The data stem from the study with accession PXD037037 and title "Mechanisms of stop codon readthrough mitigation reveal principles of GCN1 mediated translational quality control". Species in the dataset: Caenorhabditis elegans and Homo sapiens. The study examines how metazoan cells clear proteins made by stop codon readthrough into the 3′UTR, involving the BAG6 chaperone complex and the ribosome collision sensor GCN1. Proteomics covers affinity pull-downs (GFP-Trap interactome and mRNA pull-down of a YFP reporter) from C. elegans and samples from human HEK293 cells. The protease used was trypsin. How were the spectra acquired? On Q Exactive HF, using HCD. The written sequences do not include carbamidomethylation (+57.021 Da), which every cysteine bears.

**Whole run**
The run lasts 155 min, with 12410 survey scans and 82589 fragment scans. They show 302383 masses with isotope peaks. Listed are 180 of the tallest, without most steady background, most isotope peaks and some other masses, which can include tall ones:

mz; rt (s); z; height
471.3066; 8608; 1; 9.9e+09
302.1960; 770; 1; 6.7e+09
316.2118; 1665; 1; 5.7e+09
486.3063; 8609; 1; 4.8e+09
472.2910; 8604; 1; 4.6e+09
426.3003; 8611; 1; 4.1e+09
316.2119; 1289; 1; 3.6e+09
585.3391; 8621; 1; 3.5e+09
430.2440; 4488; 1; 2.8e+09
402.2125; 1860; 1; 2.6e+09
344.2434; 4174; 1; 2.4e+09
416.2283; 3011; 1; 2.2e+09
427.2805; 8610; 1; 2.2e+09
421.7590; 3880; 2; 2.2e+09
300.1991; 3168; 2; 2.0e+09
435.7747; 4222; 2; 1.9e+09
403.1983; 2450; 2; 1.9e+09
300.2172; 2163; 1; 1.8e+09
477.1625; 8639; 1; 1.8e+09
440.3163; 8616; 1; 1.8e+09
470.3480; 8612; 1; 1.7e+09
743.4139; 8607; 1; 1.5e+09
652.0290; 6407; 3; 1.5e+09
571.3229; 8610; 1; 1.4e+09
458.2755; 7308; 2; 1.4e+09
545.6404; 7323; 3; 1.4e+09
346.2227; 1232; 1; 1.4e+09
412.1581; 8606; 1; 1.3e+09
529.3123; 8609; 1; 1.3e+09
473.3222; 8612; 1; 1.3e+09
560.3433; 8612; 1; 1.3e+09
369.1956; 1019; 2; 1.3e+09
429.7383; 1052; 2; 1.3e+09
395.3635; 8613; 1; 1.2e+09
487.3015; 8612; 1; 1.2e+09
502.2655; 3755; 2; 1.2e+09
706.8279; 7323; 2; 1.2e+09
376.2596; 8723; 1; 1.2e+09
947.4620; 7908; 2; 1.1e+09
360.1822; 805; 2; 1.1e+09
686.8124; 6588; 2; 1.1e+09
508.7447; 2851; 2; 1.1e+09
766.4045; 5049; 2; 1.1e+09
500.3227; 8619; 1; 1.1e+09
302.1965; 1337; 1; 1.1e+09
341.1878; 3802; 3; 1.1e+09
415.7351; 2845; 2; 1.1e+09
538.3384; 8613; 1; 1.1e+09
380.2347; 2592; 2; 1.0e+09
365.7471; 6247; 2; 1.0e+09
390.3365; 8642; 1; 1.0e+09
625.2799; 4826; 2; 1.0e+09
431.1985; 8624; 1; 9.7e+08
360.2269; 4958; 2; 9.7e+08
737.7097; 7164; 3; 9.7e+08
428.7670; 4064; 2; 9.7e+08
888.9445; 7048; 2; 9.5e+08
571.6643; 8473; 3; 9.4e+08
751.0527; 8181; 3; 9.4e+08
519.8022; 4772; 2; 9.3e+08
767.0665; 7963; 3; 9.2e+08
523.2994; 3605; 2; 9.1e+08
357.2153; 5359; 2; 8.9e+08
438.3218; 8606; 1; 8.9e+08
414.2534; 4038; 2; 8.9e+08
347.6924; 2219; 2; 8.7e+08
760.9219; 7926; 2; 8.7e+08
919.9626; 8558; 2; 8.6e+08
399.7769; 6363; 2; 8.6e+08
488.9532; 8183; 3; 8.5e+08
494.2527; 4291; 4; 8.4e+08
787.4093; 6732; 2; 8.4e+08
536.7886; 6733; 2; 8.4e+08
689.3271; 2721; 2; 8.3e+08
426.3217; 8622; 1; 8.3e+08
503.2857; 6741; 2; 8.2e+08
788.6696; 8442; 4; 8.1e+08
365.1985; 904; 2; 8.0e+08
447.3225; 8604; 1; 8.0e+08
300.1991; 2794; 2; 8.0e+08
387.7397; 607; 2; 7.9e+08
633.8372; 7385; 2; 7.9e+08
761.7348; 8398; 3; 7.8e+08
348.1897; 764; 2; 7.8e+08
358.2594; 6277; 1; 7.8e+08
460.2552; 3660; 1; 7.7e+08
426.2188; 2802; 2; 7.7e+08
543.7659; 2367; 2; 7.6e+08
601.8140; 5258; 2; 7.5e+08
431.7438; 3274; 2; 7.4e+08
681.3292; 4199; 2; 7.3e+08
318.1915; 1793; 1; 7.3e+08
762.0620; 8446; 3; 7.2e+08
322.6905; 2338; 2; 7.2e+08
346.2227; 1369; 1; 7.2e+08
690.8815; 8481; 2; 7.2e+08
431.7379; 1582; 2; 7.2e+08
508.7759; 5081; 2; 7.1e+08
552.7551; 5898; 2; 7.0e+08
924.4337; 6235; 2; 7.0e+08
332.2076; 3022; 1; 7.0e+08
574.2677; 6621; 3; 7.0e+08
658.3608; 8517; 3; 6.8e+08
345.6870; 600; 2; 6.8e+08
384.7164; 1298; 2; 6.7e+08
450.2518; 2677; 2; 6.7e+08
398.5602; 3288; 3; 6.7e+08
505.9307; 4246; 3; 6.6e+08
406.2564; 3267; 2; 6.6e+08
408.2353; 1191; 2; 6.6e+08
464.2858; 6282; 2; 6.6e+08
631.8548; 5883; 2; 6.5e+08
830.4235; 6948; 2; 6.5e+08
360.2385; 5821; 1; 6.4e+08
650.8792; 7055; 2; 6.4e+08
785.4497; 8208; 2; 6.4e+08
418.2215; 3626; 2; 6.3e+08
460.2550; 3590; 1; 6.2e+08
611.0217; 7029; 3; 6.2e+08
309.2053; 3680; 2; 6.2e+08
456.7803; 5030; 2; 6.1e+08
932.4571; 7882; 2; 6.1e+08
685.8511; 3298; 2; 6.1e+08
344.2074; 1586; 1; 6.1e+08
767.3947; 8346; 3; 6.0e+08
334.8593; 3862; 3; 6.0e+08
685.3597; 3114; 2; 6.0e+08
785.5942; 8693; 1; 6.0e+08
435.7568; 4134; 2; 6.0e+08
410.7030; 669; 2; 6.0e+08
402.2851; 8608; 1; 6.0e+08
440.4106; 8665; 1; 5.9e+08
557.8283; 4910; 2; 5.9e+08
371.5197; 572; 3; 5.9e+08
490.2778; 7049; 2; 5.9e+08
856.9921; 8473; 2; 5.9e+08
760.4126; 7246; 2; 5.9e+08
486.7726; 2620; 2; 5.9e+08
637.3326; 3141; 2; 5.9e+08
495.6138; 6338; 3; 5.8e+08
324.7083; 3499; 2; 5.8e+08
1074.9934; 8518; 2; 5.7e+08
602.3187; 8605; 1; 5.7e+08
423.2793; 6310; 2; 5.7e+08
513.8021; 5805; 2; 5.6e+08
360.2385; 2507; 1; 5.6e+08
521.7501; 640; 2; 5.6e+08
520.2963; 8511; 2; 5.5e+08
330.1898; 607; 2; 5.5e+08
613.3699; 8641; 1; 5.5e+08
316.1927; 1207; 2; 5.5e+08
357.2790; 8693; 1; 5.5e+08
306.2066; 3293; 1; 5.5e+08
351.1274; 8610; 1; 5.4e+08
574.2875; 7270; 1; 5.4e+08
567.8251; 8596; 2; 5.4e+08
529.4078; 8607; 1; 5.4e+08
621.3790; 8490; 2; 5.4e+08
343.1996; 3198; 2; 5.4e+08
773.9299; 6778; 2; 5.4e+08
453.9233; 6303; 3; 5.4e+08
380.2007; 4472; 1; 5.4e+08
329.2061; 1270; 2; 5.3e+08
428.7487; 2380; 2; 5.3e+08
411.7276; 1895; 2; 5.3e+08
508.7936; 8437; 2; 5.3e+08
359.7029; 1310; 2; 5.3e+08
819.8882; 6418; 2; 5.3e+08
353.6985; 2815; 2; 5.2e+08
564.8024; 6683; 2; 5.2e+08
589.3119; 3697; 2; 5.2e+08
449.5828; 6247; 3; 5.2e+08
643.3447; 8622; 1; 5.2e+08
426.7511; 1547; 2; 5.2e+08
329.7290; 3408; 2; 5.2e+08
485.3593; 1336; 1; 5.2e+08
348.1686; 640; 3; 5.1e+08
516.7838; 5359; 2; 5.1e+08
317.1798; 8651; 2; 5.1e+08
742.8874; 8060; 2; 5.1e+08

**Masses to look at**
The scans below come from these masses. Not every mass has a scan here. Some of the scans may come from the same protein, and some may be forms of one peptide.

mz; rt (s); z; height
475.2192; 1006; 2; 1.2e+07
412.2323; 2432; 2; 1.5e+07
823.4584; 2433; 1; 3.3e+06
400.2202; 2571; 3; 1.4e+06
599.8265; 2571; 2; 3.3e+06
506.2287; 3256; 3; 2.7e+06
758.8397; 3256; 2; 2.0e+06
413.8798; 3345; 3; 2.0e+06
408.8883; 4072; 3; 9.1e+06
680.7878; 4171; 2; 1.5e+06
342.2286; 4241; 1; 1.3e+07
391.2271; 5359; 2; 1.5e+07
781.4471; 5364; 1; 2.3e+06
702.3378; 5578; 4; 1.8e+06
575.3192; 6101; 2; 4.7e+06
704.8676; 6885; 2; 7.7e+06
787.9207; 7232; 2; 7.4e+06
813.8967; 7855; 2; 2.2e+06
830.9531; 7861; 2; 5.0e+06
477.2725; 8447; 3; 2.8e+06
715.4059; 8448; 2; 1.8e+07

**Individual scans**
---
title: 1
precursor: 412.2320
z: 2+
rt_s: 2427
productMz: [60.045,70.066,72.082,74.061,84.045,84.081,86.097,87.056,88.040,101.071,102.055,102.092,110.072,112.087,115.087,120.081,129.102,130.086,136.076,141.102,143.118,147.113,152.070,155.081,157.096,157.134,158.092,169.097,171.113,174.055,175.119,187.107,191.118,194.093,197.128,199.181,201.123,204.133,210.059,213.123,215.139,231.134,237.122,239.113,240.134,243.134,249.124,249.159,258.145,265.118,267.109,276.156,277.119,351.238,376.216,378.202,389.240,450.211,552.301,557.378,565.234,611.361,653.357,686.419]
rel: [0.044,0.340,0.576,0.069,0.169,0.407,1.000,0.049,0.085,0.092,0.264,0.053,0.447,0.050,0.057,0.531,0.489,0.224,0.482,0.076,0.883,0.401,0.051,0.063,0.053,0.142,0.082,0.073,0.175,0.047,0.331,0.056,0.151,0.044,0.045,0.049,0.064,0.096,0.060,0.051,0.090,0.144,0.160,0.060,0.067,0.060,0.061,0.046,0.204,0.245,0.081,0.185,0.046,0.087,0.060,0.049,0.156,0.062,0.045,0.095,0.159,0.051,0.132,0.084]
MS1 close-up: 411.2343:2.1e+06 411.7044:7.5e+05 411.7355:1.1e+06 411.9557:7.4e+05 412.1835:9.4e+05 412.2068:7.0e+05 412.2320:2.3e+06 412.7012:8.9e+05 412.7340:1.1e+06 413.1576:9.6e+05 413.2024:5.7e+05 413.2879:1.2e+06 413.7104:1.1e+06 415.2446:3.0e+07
Candidate: AVTYLEK (confidence 98%)
Assigned peaks: immonium L/I at 86.097, a2 at 143.118, immonium V at 72.082, y1-H2O at 129.102, immonium Y at 136.076, immonium K-NH3 at 84.081, y1 at 147.113, immonium E at 102.055, int(TY) at 265.118, y1-NH3 at 130.086, y2-H2O at 258.145, y2 at 276.156, b2 at 171.113, immonium E-H2O at 84.045, int(TY-CO) at 237.122, y3 at 389.240, y5 at 653.357, int(LE-CO) at 215.139, immonium T at 74.061, int(VT) at 201.123, int(LE) at 243.134, int(TYL) at 378.202, y4 at 552.301

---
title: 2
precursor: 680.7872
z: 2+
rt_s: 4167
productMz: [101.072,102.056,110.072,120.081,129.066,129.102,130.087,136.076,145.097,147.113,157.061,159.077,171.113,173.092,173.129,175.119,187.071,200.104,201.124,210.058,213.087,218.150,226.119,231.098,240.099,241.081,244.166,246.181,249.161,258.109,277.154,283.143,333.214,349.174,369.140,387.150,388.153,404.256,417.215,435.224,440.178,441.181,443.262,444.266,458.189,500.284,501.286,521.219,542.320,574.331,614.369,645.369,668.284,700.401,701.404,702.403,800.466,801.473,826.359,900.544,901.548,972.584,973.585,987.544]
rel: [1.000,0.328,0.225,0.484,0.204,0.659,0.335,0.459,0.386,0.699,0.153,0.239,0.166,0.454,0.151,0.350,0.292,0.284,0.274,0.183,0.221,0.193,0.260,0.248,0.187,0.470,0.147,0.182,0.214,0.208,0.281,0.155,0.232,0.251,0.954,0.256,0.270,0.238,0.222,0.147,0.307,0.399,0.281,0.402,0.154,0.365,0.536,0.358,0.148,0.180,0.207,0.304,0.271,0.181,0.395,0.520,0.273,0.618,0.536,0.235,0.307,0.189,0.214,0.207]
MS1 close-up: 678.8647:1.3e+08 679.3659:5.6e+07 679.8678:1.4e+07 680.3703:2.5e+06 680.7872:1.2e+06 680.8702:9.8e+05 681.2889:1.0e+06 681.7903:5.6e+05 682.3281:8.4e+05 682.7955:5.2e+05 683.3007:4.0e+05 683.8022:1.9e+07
Candidate: ADNSFSAFGDSDK (confidence 99%)
Assigned peaks: y1 at 147.113, y1-H2O at 129.102, y8 at 826.359, immonium F at 120.081, y5 at 521.219, y1-NH3 at 130.087, b2 at 187.071, y6 at 668.284, b4 at 388.153, y3 at 349.174, a2 at 159.077

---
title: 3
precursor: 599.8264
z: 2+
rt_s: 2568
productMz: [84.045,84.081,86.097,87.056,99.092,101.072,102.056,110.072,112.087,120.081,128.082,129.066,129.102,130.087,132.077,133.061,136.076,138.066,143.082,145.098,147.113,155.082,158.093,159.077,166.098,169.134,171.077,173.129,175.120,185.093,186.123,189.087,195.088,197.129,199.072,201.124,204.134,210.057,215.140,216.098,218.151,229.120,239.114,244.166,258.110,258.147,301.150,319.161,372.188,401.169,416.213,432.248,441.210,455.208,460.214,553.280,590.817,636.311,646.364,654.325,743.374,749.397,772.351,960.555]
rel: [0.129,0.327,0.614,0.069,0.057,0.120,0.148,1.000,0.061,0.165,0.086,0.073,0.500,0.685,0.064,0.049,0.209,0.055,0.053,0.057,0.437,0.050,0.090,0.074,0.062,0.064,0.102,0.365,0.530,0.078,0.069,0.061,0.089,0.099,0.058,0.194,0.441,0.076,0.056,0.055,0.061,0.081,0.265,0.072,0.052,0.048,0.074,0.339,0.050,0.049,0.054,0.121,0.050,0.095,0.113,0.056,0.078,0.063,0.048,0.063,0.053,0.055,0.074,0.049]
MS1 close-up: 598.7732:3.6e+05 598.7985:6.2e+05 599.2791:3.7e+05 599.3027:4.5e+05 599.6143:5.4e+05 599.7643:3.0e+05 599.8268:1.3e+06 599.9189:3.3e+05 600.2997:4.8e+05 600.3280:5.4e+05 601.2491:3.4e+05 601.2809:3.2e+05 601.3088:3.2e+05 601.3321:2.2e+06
Candidate: HTSQVTILN[+0.9840]GK (confidence 99%)
Assigned peaks: immonium H at 110.072, y1-NH3 at 130.087, immonium L/I at 86.097, y1-H2O at 129.102, y2 at 204.134, y1 at 147.113, int(VT-CO) at 173.129, y3 at 319.161, immonium K-NH3 at 84.081, b2 at 239.114, int(VT) at 201.124, immonium Q-NH3 at 84.045, y4 at 432.248, immonium Q at 101.072, int(TS-H2O) at 171.077, int(TI-H2O) at 197.129, int(LN[+0.9840]) at 229.120, p-H2O 2+ at 590.817, y3-H2O at 301.150, y2-H2O at 186.123, b6 at 654.325, b6-H2O at 636.311, int(TS) at 189.087, b5 at 553.280, int(TI) at 215.140, int(SQ) at 216.098, b7-H2O at 749.397, int(TSQV) at 416.213, y9 at 960.555

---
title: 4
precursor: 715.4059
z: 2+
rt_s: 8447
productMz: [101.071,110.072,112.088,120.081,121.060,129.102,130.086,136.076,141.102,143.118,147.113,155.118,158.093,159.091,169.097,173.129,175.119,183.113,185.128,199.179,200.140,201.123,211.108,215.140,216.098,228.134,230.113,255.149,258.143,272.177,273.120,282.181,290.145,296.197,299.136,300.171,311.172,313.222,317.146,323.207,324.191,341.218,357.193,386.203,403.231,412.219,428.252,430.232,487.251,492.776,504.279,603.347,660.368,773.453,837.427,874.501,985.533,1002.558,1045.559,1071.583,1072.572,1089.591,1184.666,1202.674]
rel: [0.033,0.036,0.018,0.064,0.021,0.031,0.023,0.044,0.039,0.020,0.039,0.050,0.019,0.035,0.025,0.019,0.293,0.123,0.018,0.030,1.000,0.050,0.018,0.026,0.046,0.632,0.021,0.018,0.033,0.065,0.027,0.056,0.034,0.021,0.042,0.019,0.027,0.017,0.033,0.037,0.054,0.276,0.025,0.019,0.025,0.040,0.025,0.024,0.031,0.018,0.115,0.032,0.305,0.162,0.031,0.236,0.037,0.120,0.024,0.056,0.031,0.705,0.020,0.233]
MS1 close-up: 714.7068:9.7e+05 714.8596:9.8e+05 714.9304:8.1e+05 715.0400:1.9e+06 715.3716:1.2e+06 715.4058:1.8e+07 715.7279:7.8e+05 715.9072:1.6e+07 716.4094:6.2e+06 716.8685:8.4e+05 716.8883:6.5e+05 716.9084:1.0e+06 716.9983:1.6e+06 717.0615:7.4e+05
Candidate: NLISQTIGVTLDR (confidence 99%)
Assigned peaks: a2 at 200.140, y10 at 1089.591, b2 at 228.134, y6 at 660.368, y1 at 175.119, b3 at 341.218, y8 at 874.501, y11 at 1202.674, y7 at 773.453, int(IS-H2O) at 183.113, y9 at 1002.558, y4 at 504.279, y10-H2O at 1071.583, b3-NH3 at 324.191, int(IS) at 201.123, int(SQ) at 216.098, int(SQT-H2O) at 299.136, y9-NH3 at 985.533, b3-H2O at 323.207, y2 at 290.145, immonium Q at 101.071, int(SQT) at 317.146, int(GVT) at 258.143, y5 at 603.347, y4-NH3 at 487.251, y10-NH3 at 1072.572, y2-NH3 at 273.120, int(TI) at 215.140, y3 at 403.231, b4 at 428.252, int(ISQT) at 430.232, int(QT) at 230.113, y11-H2O at 1184.666, y3-NH3 at 386.203, y1-NH3 at 158.093, int(IS-CO) at 173.129, immonium R-NH3 at 112.088, b2-NH3 at 211.108, y9-H2O 2+ at 492.776, a3 at 313.222

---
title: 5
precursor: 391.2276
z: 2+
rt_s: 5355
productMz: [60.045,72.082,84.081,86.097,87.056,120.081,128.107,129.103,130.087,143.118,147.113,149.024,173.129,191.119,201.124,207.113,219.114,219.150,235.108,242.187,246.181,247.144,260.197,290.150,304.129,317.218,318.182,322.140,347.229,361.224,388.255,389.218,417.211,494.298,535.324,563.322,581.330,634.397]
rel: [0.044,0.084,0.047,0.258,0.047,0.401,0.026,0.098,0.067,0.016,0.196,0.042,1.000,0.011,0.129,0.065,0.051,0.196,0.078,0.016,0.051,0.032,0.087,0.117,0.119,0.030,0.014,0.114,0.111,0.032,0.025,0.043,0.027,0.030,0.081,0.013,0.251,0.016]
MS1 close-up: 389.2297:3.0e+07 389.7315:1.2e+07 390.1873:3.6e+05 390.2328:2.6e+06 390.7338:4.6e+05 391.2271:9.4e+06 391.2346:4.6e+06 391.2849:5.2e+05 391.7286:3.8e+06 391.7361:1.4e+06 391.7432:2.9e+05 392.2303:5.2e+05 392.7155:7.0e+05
Candidate: SLSFSLK (confidence 99%)
Assigned peaks: a2 at 173.129, immonium F at 120.081, immonium L/I at 86.097, y5 at 581.330, y1 at 147.113, b2 at 201.124, int(SFS-H2O) at 304.129, int(SFS) at 322.140, y3 at 347.229, y1-H2O at 129.103, y2 at 260.197, int(SF) at 235.108, y1-NH3 at 130.087, int(SF-CO) at 207.113, immonium K-NH3 at 84.081, a1 at 60.045, y4 at 494.298, b4-H2O at 417.211, y2-H2O at 242.187, y5-H2O at 563.322

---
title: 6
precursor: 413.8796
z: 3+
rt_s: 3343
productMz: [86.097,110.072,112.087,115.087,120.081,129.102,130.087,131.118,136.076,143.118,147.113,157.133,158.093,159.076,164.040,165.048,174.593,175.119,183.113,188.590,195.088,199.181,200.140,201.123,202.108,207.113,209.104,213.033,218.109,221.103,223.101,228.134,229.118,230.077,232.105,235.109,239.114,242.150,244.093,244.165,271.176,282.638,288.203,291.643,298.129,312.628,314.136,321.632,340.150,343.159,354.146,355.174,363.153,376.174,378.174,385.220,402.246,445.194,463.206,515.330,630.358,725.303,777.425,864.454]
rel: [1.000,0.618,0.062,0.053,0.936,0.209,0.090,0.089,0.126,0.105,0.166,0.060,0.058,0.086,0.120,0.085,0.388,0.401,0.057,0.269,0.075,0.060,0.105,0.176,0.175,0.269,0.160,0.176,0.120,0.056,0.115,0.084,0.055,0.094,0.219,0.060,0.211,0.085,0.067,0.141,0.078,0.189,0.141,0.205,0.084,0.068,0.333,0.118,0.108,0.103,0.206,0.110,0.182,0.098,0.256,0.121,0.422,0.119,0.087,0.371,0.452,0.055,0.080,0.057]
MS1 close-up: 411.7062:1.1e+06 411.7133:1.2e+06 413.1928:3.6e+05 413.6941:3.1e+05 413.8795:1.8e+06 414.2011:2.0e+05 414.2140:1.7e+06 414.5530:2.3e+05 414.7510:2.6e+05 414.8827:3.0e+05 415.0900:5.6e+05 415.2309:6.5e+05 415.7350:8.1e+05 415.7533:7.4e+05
Candidate: HTHSFDINIR (confidence 99%)
Assigned peaks: immonium L/I at 86.097, immonium F at 120.081, immonium H at 110.072, y5 at 630.358, y3 at 402.246, y1 at 175.119, y4 at 515.330, b3 2+ at 188.590, int(SF-CO) at 207.113, b4 2+ at 232.105, b2 at 239.114, b6-H2O 2+ at 354.146, b6 2+ at 363.153, int(DI-CO) at 201.123, y2 at 288.203, y3-NH3 at 385.220, b4-H2O at 445.194, b4-H2O 2+ at 223.101, int(IN-CO) at 200.140, int(DIN) at 343.159, b3 at 376.174, b4 at 463.206, int(IN) at 228.134, y6 at 777.425, y2-NH3 at 271.176, immonium R-NH3 at 112.087, int(SF) at 235.109, y1-NH3 at 158.093, y7 at 864.454, b2-H2O at 221.103, b6 at 725.303, int(DI) at 229.118

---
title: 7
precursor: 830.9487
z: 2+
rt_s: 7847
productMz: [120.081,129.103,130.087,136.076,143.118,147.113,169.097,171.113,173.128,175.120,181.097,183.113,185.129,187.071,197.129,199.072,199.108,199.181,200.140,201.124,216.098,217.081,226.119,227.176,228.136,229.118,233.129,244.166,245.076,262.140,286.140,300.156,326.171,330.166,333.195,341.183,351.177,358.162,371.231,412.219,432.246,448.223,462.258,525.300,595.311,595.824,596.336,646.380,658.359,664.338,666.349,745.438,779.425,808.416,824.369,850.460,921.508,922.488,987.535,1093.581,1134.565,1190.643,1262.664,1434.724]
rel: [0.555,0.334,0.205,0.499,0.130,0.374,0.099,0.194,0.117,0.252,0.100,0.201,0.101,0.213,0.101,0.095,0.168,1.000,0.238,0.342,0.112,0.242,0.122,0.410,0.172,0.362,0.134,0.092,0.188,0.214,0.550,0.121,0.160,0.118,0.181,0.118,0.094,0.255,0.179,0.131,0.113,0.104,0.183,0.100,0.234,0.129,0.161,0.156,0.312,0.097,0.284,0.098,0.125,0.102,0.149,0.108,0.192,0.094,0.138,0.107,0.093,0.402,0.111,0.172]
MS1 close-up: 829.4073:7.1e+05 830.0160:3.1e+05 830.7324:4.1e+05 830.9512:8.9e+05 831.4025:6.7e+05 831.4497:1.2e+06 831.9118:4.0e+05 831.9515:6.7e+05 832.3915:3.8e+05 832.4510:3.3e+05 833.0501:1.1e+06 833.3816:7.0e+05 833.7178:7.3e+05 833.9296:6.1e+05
Candidate: VEGIFQNQVALSIDK (confidence 95%)
Assigned peaks: immonium F at 120.081, b3 at 286.140, y1 at 147.113, b2 at 229.118, a2 at 201.124, y1-H2O at 129.103, y2 at 262.140, y1-NH3 at 130.087, y4 at 462.258, int(VALS) at 371.231, y6 at 646.380, y9 at 987.535, int(EGI) at 300.156, y11 at 1262.664, y7 at 745.438
Likely interfering peptide: NVHLEACPYSSVM[+15.9949]TGAVPLDWK [z=3] - b3 at 351.177, y5 at 658.359, b6 at 664.338, b7 at 824.369

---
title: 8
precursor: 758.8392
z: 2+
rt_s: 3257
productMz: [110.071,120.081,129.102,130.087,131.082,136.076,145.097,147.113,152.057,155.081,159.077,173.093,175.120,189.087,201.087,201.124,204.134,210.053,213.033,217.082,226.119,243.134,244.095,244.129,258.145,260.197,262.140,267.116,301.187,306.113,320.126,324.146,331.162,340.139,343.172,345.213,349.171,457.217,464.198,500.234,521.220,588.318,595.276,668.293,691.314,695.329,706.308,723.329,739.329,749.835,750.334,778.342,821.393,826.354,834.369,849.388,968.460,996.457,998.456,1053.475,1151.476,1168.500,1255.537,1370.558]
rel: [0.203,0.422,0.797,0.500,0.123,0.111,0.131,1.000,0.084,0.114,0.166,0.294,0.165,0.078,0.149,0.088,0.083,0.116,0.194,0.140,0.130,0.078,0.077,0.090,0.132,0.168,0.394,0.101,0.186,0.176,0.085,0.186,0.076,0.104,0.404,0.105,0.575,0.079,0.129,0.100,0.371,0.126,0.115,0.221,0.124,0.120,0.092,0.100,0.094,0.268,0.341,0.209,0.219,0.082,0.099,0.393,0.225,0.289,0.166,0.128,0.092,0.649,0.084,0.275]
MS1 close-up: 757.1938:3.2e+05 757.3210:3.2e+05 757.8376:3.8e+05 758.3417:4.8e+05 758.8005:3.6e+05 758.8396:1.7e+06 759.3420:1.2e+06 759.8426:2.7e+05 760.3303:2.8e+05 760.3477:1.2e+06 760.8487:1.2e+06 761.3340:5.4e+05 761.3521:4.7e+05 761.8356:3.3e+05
Against scan 2, this peptide measures about 156.10 Da heavier. Shared peaks include that scan's y1, y3, y5, y6 and y8. Moved by the same mass: that scan's b2 to 343.172 (b3 here).
Candidate: RADNSFSAFGDSDK (confidence 99%)
Assigned peaks: y1 at 147.113, y1-H2O at 129.102, b11 at 1168.500, y3 at 349.171, y1-NH3 at 130.087, immonium F at 120.081, b3 at 343.172, y2 at 262.140, b8 at 849.388, y5 at 521.220, p-NH3 2+ at 750.334, b9 at 996.457, b13 at 1370.558, p-H2O 2+ at 749.835, a9 at 968.460, y6 at 668.293, a8 at 821.393, b7 at 778.342, int(SA) at 159.077, y4 at 464.198, b10 at 1053.475, b6 at 691.314, int(SA-CO) at 131.082, y7 at 739.329, b11-NH3 at 1151.476, y2-H2O at 244.129, int(FGD) at 320.126, b12 at 1255.537, y8 at 826.354, b4 at 457.217, y3-H2O at 331.162

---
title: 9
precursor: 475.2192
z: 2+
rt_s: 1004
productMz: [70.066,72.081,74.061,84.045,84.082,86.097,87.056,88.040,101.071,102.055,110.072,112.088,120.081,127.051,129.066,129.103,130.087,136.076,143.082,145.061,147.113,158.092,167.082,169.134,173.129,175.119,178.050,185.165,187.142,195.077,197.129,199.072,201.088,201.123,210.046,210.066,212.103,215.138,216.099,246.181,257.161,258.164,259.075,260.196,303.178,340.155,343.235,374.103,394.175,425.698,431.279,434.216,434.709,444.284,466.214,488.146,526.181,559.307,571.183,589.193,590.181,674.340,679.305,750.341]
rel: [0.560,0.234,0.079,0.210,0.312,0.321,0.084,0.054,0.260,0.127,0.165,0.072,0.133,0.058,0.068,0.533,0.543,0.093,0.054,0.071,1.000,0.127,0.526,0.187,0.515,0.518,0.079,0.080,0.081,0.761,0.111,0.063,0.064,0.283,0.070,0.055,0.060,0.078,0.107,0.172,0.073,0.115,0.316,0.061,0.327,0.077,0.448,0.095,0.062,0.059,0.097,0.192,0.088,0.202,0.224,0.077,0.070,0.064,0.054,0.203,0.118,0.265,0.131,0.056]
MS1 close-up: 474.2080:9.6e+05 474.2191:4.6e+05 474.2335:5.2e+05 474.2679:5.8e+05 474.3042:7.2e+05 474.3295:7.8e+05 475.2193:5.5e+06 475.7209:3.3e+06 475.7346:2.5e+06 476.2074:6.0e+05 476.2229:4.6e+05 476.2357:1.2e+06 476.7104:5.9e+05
Candidate: QM[+15.9949]DDTPVK (confidence 99%)
Assigned peaks: y1 at 147.113, immonium P at 70.066, y1-NH3 at 130.087, y1-H2O at 129.103, y3 at 343.235, b2-NH3 at 259.075, immonium K-NH3 at 84.082, y6 at 674.340, a1 at 101.071, immonium V at 72.081, p-H2O 2+ at 466.214, immonium Q-NH3 at 84.045, b5-H2O at 589.193, y4 at 444.284, y2 at 246.181, b5-NH3 at 590.181, b3-NH3 at 374.103, immonium T at 74.061, b4-H2O at 488.146, y5 at 559.307, b2-CH4SO at 212.103, immonium D at 88.040

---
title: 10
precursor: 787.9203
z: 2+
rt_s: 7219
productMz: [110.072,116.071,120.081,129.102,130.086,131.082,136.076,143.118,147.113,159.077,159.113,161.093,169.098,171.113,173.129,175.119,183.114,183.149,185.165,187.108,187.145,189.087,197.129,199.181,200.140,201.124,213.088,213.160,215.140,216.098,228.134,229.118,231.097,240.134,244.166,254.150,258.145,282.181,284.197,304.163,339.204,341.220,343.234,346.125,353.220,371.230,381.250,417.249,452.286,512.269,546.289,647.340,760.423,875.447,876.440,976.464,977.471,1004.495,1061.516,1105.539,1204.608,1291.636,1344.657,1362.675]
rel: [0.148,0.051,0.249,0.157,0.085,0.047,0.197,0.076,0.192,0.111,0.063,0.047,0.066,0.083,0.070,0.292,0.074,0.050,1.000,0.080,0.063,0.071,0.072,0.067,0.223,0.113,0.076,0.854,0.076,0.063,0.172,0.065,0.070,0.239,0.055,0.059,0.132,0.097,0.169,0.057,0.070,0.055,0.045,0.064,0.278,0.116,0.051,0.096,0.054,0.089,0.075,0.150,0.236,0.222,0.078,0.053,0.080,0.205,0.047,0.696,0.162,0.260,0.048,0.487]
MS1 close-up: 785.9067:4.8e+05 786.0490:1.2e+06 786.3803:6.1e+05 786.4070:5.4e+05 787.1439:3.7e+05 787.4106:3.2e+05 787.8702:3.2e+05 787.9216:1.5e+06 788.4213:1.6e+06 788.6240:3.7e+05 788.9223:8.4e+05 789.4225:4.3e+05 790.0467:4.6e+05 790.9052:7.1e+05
Candidate: IVASVTEDITEIER (confidence 99%)
Assigned peaks: a2 at 185.165, b2 at 213.160, y9 at 1105.539, y12 at 1362.675, y1 at 175.119, b4-H2O at 353.220, y11 at 1291.636, int(VAS-H2O) at 240.134, y6 at 760.423, y7 at 875.447, y8 at 1004.495, b3 at 284.197, y10 at 1204.608, y5 at 647.340, int(VAS) at 258.145, b4 at 371.230, int(VT) at 201.124, int(AS) at 159.077, y3 at 417.249, int(VA) at 171.113, int(SV) at 187.108, int(VA-CO) at 143.118, int(TE-H2O) at 213.088, int(IT) at 215.140, y4 at 546.289, int(VT-H2O) at 183.114, int(IT-H2O) at 197.129, int(VT-CO) at 173.129, int(TE) at 231.097, int(SV-H2O) at 169.098, int(DI) at 229.118, int(TED) at 346.125, int(IT-CO) at 187.145, int(SV-CO) at 159.113, y2 at 304.163, b5-H2O at 452.286, y12-H2O at 1344.657, int(AS-CO) at 131.082, a4 at 343.234

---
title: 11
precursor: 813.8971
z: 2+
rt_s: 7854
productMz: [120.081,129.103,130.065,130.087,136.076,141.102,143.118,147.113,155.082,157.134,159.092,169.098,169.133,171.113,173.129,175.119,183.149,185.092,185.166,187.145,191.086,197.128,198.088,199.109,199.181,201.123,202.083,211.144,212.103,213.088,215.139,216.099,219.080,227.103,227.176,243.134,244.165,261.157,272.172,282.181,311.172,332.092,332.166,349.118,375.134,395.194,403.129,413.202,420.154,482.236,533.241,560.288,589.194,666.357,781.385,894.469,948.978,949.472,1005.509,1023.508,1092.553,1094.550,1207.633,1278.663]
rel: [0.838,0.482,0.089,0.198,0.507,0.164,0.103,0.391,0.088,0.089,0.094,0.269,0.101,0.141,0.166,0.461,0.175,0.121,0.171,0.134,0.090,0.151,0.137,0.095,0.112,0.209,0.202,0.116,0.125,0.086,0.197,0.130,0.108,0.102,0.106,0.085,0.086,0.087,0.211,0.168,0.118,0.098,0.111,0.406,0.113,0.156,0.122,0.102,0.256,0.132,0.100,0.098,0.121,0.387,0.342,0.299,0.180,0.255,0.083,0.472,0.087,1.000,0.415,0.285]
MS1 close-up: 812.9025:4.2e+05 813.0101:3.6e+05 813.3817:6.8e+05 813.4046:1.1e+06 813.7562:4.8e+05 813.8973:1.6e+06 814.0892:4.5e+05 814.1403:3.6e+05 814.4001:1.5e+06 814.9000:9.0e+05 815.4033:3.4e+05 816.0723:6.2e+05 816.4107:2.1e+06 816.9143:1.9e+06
Candidate: SNM[+15.9949]ALAEIDALSGYR (confidence 99%)
Assigned peaks: y10 at 1094.550, immonium Y at 136.076, y9 at 1023.508, y1 at 175.119, y11 at 1207.633, b3 at 349.118, y6 at 666.357, y7 at 781.385, y8 at 894.469, y12 at 1278.663, b4 at 420.154, int(LS) at 201.123, b2 at 202.083, int(EI-CO) at 215.139, int(LS-CO) at 173.129, y4 at 482.236, b4-NH3 at 403.129, int(M[+15.9949]AL) at 332.166, int(M[+15.9949]A) at 219.080, b5 at 533.241, b3-NH3 at 332.092, int(M[+15.9949]A-CO) at 191.086, int(EI) at 243.134, y9-H2O at 1005.509

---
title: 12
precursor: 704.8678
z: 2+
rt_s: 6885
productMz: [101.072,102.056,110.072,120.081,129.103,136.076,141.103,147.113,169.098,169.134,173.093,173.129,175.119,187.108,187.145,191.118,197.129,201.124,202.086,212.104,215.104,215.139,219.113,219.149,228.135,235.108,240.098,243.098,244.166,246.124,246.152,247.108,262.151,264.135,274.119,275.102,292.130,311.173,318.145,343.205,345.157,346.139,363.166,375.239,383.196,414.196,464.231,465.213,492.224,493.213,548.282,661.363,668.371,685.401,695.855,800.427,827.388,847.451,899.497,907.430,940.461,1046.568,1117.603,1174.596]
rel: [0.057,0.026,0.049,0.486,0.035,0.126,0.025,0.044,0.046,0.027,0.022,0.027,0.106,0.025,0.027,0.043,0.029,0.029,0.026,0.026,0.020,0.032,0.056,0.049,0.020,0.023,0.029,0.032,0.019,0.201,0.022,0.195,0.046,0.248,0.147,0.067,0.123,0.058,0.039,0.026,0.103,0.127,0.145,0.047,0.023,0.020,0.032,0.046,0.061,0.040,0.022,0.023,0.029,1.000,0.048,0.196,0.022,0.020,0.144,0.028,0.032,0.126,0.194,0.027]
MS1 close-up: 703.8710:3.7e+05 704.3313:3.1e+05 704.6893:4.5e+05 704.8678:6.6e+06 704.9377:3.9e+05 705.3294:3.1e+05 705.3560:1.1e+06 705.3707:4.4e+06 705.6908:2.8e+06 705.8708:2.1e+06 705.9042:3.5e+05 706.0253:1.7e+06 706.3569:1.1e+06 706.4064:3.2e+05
Candidate: QYAFVDPNVISR (confidence 99%)
Assigned peaks: y6 at 685.401, immonium F at 120.081, a2 at 264.135, y7 at 800.427, y10 at 1117.603, b2-H2O at 274.119, b3 at 363.166, y8 at 899.497, b3-NH3 at 346.139, immonium Y at 136.076, y9 at 1046.568, b2 at 292.130, y1 at 175.119, b3-H2O at 345.157, b2-NH3 at 275.102, b4-H2O at 492.224, int(PNV) at 311.173, a1 at 101.072, int(AF) at 219.113, p-H2O 2+ at 695.855, y3 at 375.239, y2 at 262.151, int(AF-CO) at 191.118, b4-NH3 at 493.213, int(IS) at 201.124, y6-NH3 at 668.371, int(IS-CO) at 173.129, int(PN) at 212.104, y6 2+ at 343.205, int(VD-CO) at 187.108, int(YA) at 235.108, int(VD) at 215.104

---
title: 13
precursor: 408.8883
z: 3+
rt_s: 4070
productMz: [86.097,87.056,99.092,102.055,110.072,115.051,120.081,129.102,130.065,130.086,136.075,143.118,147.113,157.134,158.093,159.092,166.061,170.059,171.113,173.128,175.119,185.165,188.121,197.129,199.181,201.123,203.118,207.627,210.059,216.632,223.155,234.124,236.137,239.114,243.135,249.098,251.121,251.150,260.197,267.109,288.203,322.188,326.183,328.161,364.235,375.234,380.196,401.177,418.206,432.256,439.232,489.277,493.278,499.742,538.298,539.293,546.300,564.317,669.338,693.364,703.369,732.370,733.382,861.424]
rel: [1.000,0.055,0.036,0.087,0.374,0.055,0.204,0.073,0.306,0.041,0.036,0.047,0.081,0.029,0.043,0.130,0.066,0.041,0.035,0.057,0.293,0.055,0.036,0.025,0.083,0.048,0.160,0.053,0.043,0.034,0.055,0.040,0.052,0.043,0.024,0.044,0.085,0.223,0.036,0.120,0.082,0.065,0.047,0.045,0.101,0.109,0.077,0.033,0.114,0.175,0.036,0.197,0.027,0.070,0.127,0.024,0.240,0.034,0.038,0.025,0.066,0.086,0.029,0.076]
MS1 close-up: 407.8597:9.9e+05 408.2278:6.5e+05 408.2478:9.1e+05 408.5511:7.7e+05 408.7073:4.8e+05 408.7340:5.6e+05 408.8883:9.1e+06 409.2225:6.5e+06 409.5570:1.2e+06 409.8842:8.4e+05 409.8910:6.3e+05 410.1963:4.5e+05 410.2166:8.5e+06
Candidate: LLHEWGGGSIR (confidence 99%)
Assigned peaks: immonium L/I at 86.097, immonium H at 110.072, y1 at 175.119, y6 at 546.300, int(LH) at 251.150, y5 at 489.277, y4 at 432.256, immonium W at 159.092, int(HE) at 267.109, y3 at 375.234, b3 at 364.235, immonium E at 102.055, y7 at 732.370, a2 at 199.181, y2 at 288.203, int(LHE) at 380.196, y8 at 861.424, y9 2+ at 499.742, int(SI-CO) at 173.128, int(GG-CO) at 87.056, int(LH-CO) at 223.155, int(GG) at 115.051, y4-H2O 2+ at 207.627, y5-H2O 2+ at 236.137, int(SI) at 201.123, int(HE-H2O) at 249.098, y1-NH3 at 158.093, int(HE-CO) at 239.114, y3 2+ at 188.121, y4 2+ at 216.632, b4 at 493.278

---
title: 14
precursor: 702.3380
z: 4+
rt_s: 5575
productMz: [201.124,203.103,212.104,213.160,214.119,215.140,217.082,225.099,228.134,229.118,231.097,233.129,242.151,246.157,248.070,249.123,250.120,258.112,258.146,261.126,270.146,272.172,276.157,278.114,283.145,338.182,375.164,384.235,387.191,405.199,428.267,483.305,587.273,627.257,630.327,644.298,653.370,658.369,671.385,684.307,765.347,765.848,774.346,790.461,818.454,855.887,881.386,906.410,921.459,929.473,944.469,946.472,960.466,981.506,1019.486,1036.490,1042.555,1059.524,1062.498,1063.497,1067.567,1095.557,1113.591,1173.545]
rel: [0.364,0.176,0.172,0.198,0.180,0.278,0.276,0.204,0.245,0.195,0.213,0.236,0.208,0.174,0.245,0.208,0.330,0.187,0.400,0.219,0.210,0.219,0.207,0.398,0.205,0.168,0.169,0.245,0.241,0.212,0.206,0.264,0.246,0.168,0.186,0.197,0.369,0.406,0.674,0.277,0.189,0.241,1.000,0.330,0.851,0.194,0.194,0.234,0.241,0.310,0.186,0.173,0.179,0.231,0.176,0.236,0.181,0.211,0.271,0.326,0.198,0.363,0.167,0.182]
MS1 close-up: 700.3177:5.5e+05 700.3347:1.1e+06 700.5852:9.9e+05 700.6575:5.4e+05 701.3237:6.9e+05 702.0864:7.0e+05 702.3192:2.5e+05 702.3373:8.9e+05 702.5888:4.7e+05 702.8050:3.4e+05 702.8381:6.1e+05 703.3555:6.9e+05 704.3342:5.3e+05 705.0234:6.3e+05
Candidate: RVQVSTFYNYPYNHDTSSLQEEK via the M+1 peak (confidence 99%)
Assigned peaks: y13 2+ at 774.346, b7 at 818.454, b6 at 671.385, y2-H2O at 258.146, int(YN) at 278.114, b6-H2O at 653.370, int(SL) at 201.124, b9 at 1095.557, a7 at 790.461, int(YN-CO) at 250.120, int(DT) at 217.082, b4 at 483.305, y10 2+ at 587.273, int(VQ) at 228.134, b3 at 384.235, y3-H2O at 387.191, y8 at 921.459, y13-NH3 2+ at 765.848, y9 at 1036.490, int(YP-CO) at 233.129, b8 at 981.506, int(YP) at 261.126, y3 at 405.199, int(TF) at 249.123, b4 2+ at 242.151, y2 at 276.157, a9 at 1067.567, y11 2+ at 644.298, y14 2+ at 855.887, y13-H2O 2+ at 765.347, y10 at 1173.545, y3 2+ at 203.103, int(NYP) at 375.164, int(PYNHD) at 627.257

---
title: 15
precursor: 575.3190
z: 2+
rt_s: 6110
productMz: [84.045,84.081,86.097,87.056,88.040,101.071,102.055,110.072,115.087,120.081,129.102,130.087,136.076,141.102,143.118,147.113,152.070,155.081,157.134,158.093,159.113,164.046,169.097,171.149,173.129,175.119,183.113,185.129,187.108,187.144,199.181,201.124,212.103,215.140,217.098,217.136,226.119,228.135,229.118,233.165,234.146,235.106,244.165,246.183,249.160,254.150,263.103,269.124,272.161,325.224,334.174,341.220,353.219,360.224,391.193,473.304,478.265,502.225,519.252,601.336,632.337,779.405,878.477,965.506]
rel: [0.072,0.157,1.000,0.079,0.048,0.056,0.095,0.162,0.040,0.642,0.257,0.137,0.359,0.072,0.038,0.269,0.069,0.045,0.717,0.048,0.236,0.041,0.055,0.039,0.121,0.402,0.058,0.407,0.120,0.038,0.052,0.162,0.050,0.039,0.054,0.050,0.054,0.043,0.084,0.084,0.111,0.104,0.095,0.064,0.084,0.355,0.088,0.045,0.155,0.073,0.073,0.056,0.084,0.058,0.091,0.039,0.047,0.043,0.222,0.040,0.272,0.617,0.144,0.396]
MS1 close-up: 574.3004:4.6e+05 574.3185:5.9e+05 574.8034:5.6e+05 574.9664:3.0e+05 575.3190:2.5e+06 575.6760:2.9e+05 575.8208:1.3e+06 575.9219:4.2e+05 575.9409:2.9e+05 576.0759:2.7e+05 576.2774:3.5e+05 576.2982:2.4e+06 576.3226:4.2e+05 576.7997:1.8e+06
Candidate: ALSVFIQTDR (confidence 99%)
Assigned peaks: immonium L/I at 86.097, a2 at 157.134, immonium F at 120.081, y6 at 779.405, b2 at 185.129, y1 at 175.119, y8 at 965.506, b3-H2O at 254.150, y5 at 632.337, int(SV-CO) at 159.113, y4 at 519.252, int(LS) at 201.124, b3 at 272.161, y7 at 878.477, int(LS-CO) at 173.129, int(SV) at 187.108, a3 at 244.165, y3 at 391.193, b4-H2O at 353.219, int(SVF) at 334.174, immonium Q-NH3 at 84.045, int(LS-H2O) at 183.113, immonium Q at 101.071, int(SV-H2O) at 169.097, immonium D at 88.040, y1-NH3 at 158.093, y4-NH3 at 502.225

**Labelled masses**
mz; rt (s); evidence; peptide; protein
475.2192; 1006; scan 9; QM[+15.9949]DDTPVK; tep-1
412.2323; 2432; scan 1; AVTYLEK; tep-1
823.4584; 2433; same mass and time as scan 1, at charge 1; AVTYLEK; tep-1
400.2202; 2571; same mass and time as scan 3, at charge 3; HTSQVTILN[+0.9840]GK; tep-1
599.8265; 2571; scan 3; HTSQVTILN[+0.9840]GK; tep-1
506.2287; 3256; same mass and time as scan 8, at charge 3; RADNSFSAFGDSDK; tep-1
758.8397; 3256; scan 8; RADNSFSAFGDSDK; tep-1
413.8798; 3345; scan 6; HTHSFDINIR; tep-1
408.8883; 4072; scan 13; LLHEWGGGSIR; tep-1
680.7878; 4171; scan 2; ADNSFSAFGDSDK; tep-1
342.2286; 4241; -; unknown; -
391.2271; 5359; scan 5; SLSFSLK; tep-1
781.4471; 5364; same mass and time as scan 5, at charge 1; SLSFSLK; tep-1
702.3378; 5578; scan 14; RVQVSTFYNYPYNHDTSSLQEEK via the M+1 peak; tep-1
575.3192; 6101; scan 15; ALSVFIQTDR; tep-1
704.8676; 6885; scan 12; QYAFVDPNVISR; tep-1
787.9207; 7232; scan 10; IVASVTEDITEIER; tep-1
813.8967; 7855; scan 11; SNM[+15.9949]ALAEIDALSGYR; tep-1
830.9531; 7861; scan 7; VEGIFQNQVALSIDK; tep-1
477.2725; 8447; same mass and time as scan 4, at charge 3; NLISQTIGVTLDR; tep-1
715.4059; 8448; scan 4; NLISQTIGVTLDR; tep-1

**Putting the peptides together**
- Scans 1, 2, 3, 4, 5, 6, 7, 8, 9, 10, 11, 12, 13, 14 and 15: 15 peptides of TEP1-F (tep-1, Q7YTU0). These scans cover residues 142-151, 188-200, 336-360, 398-405, 411-433, 510-516, 584-598, 1040-1053, 1072-1083, 1138-1144, 1278-1298 and 1373-1387 of its 1516 residues.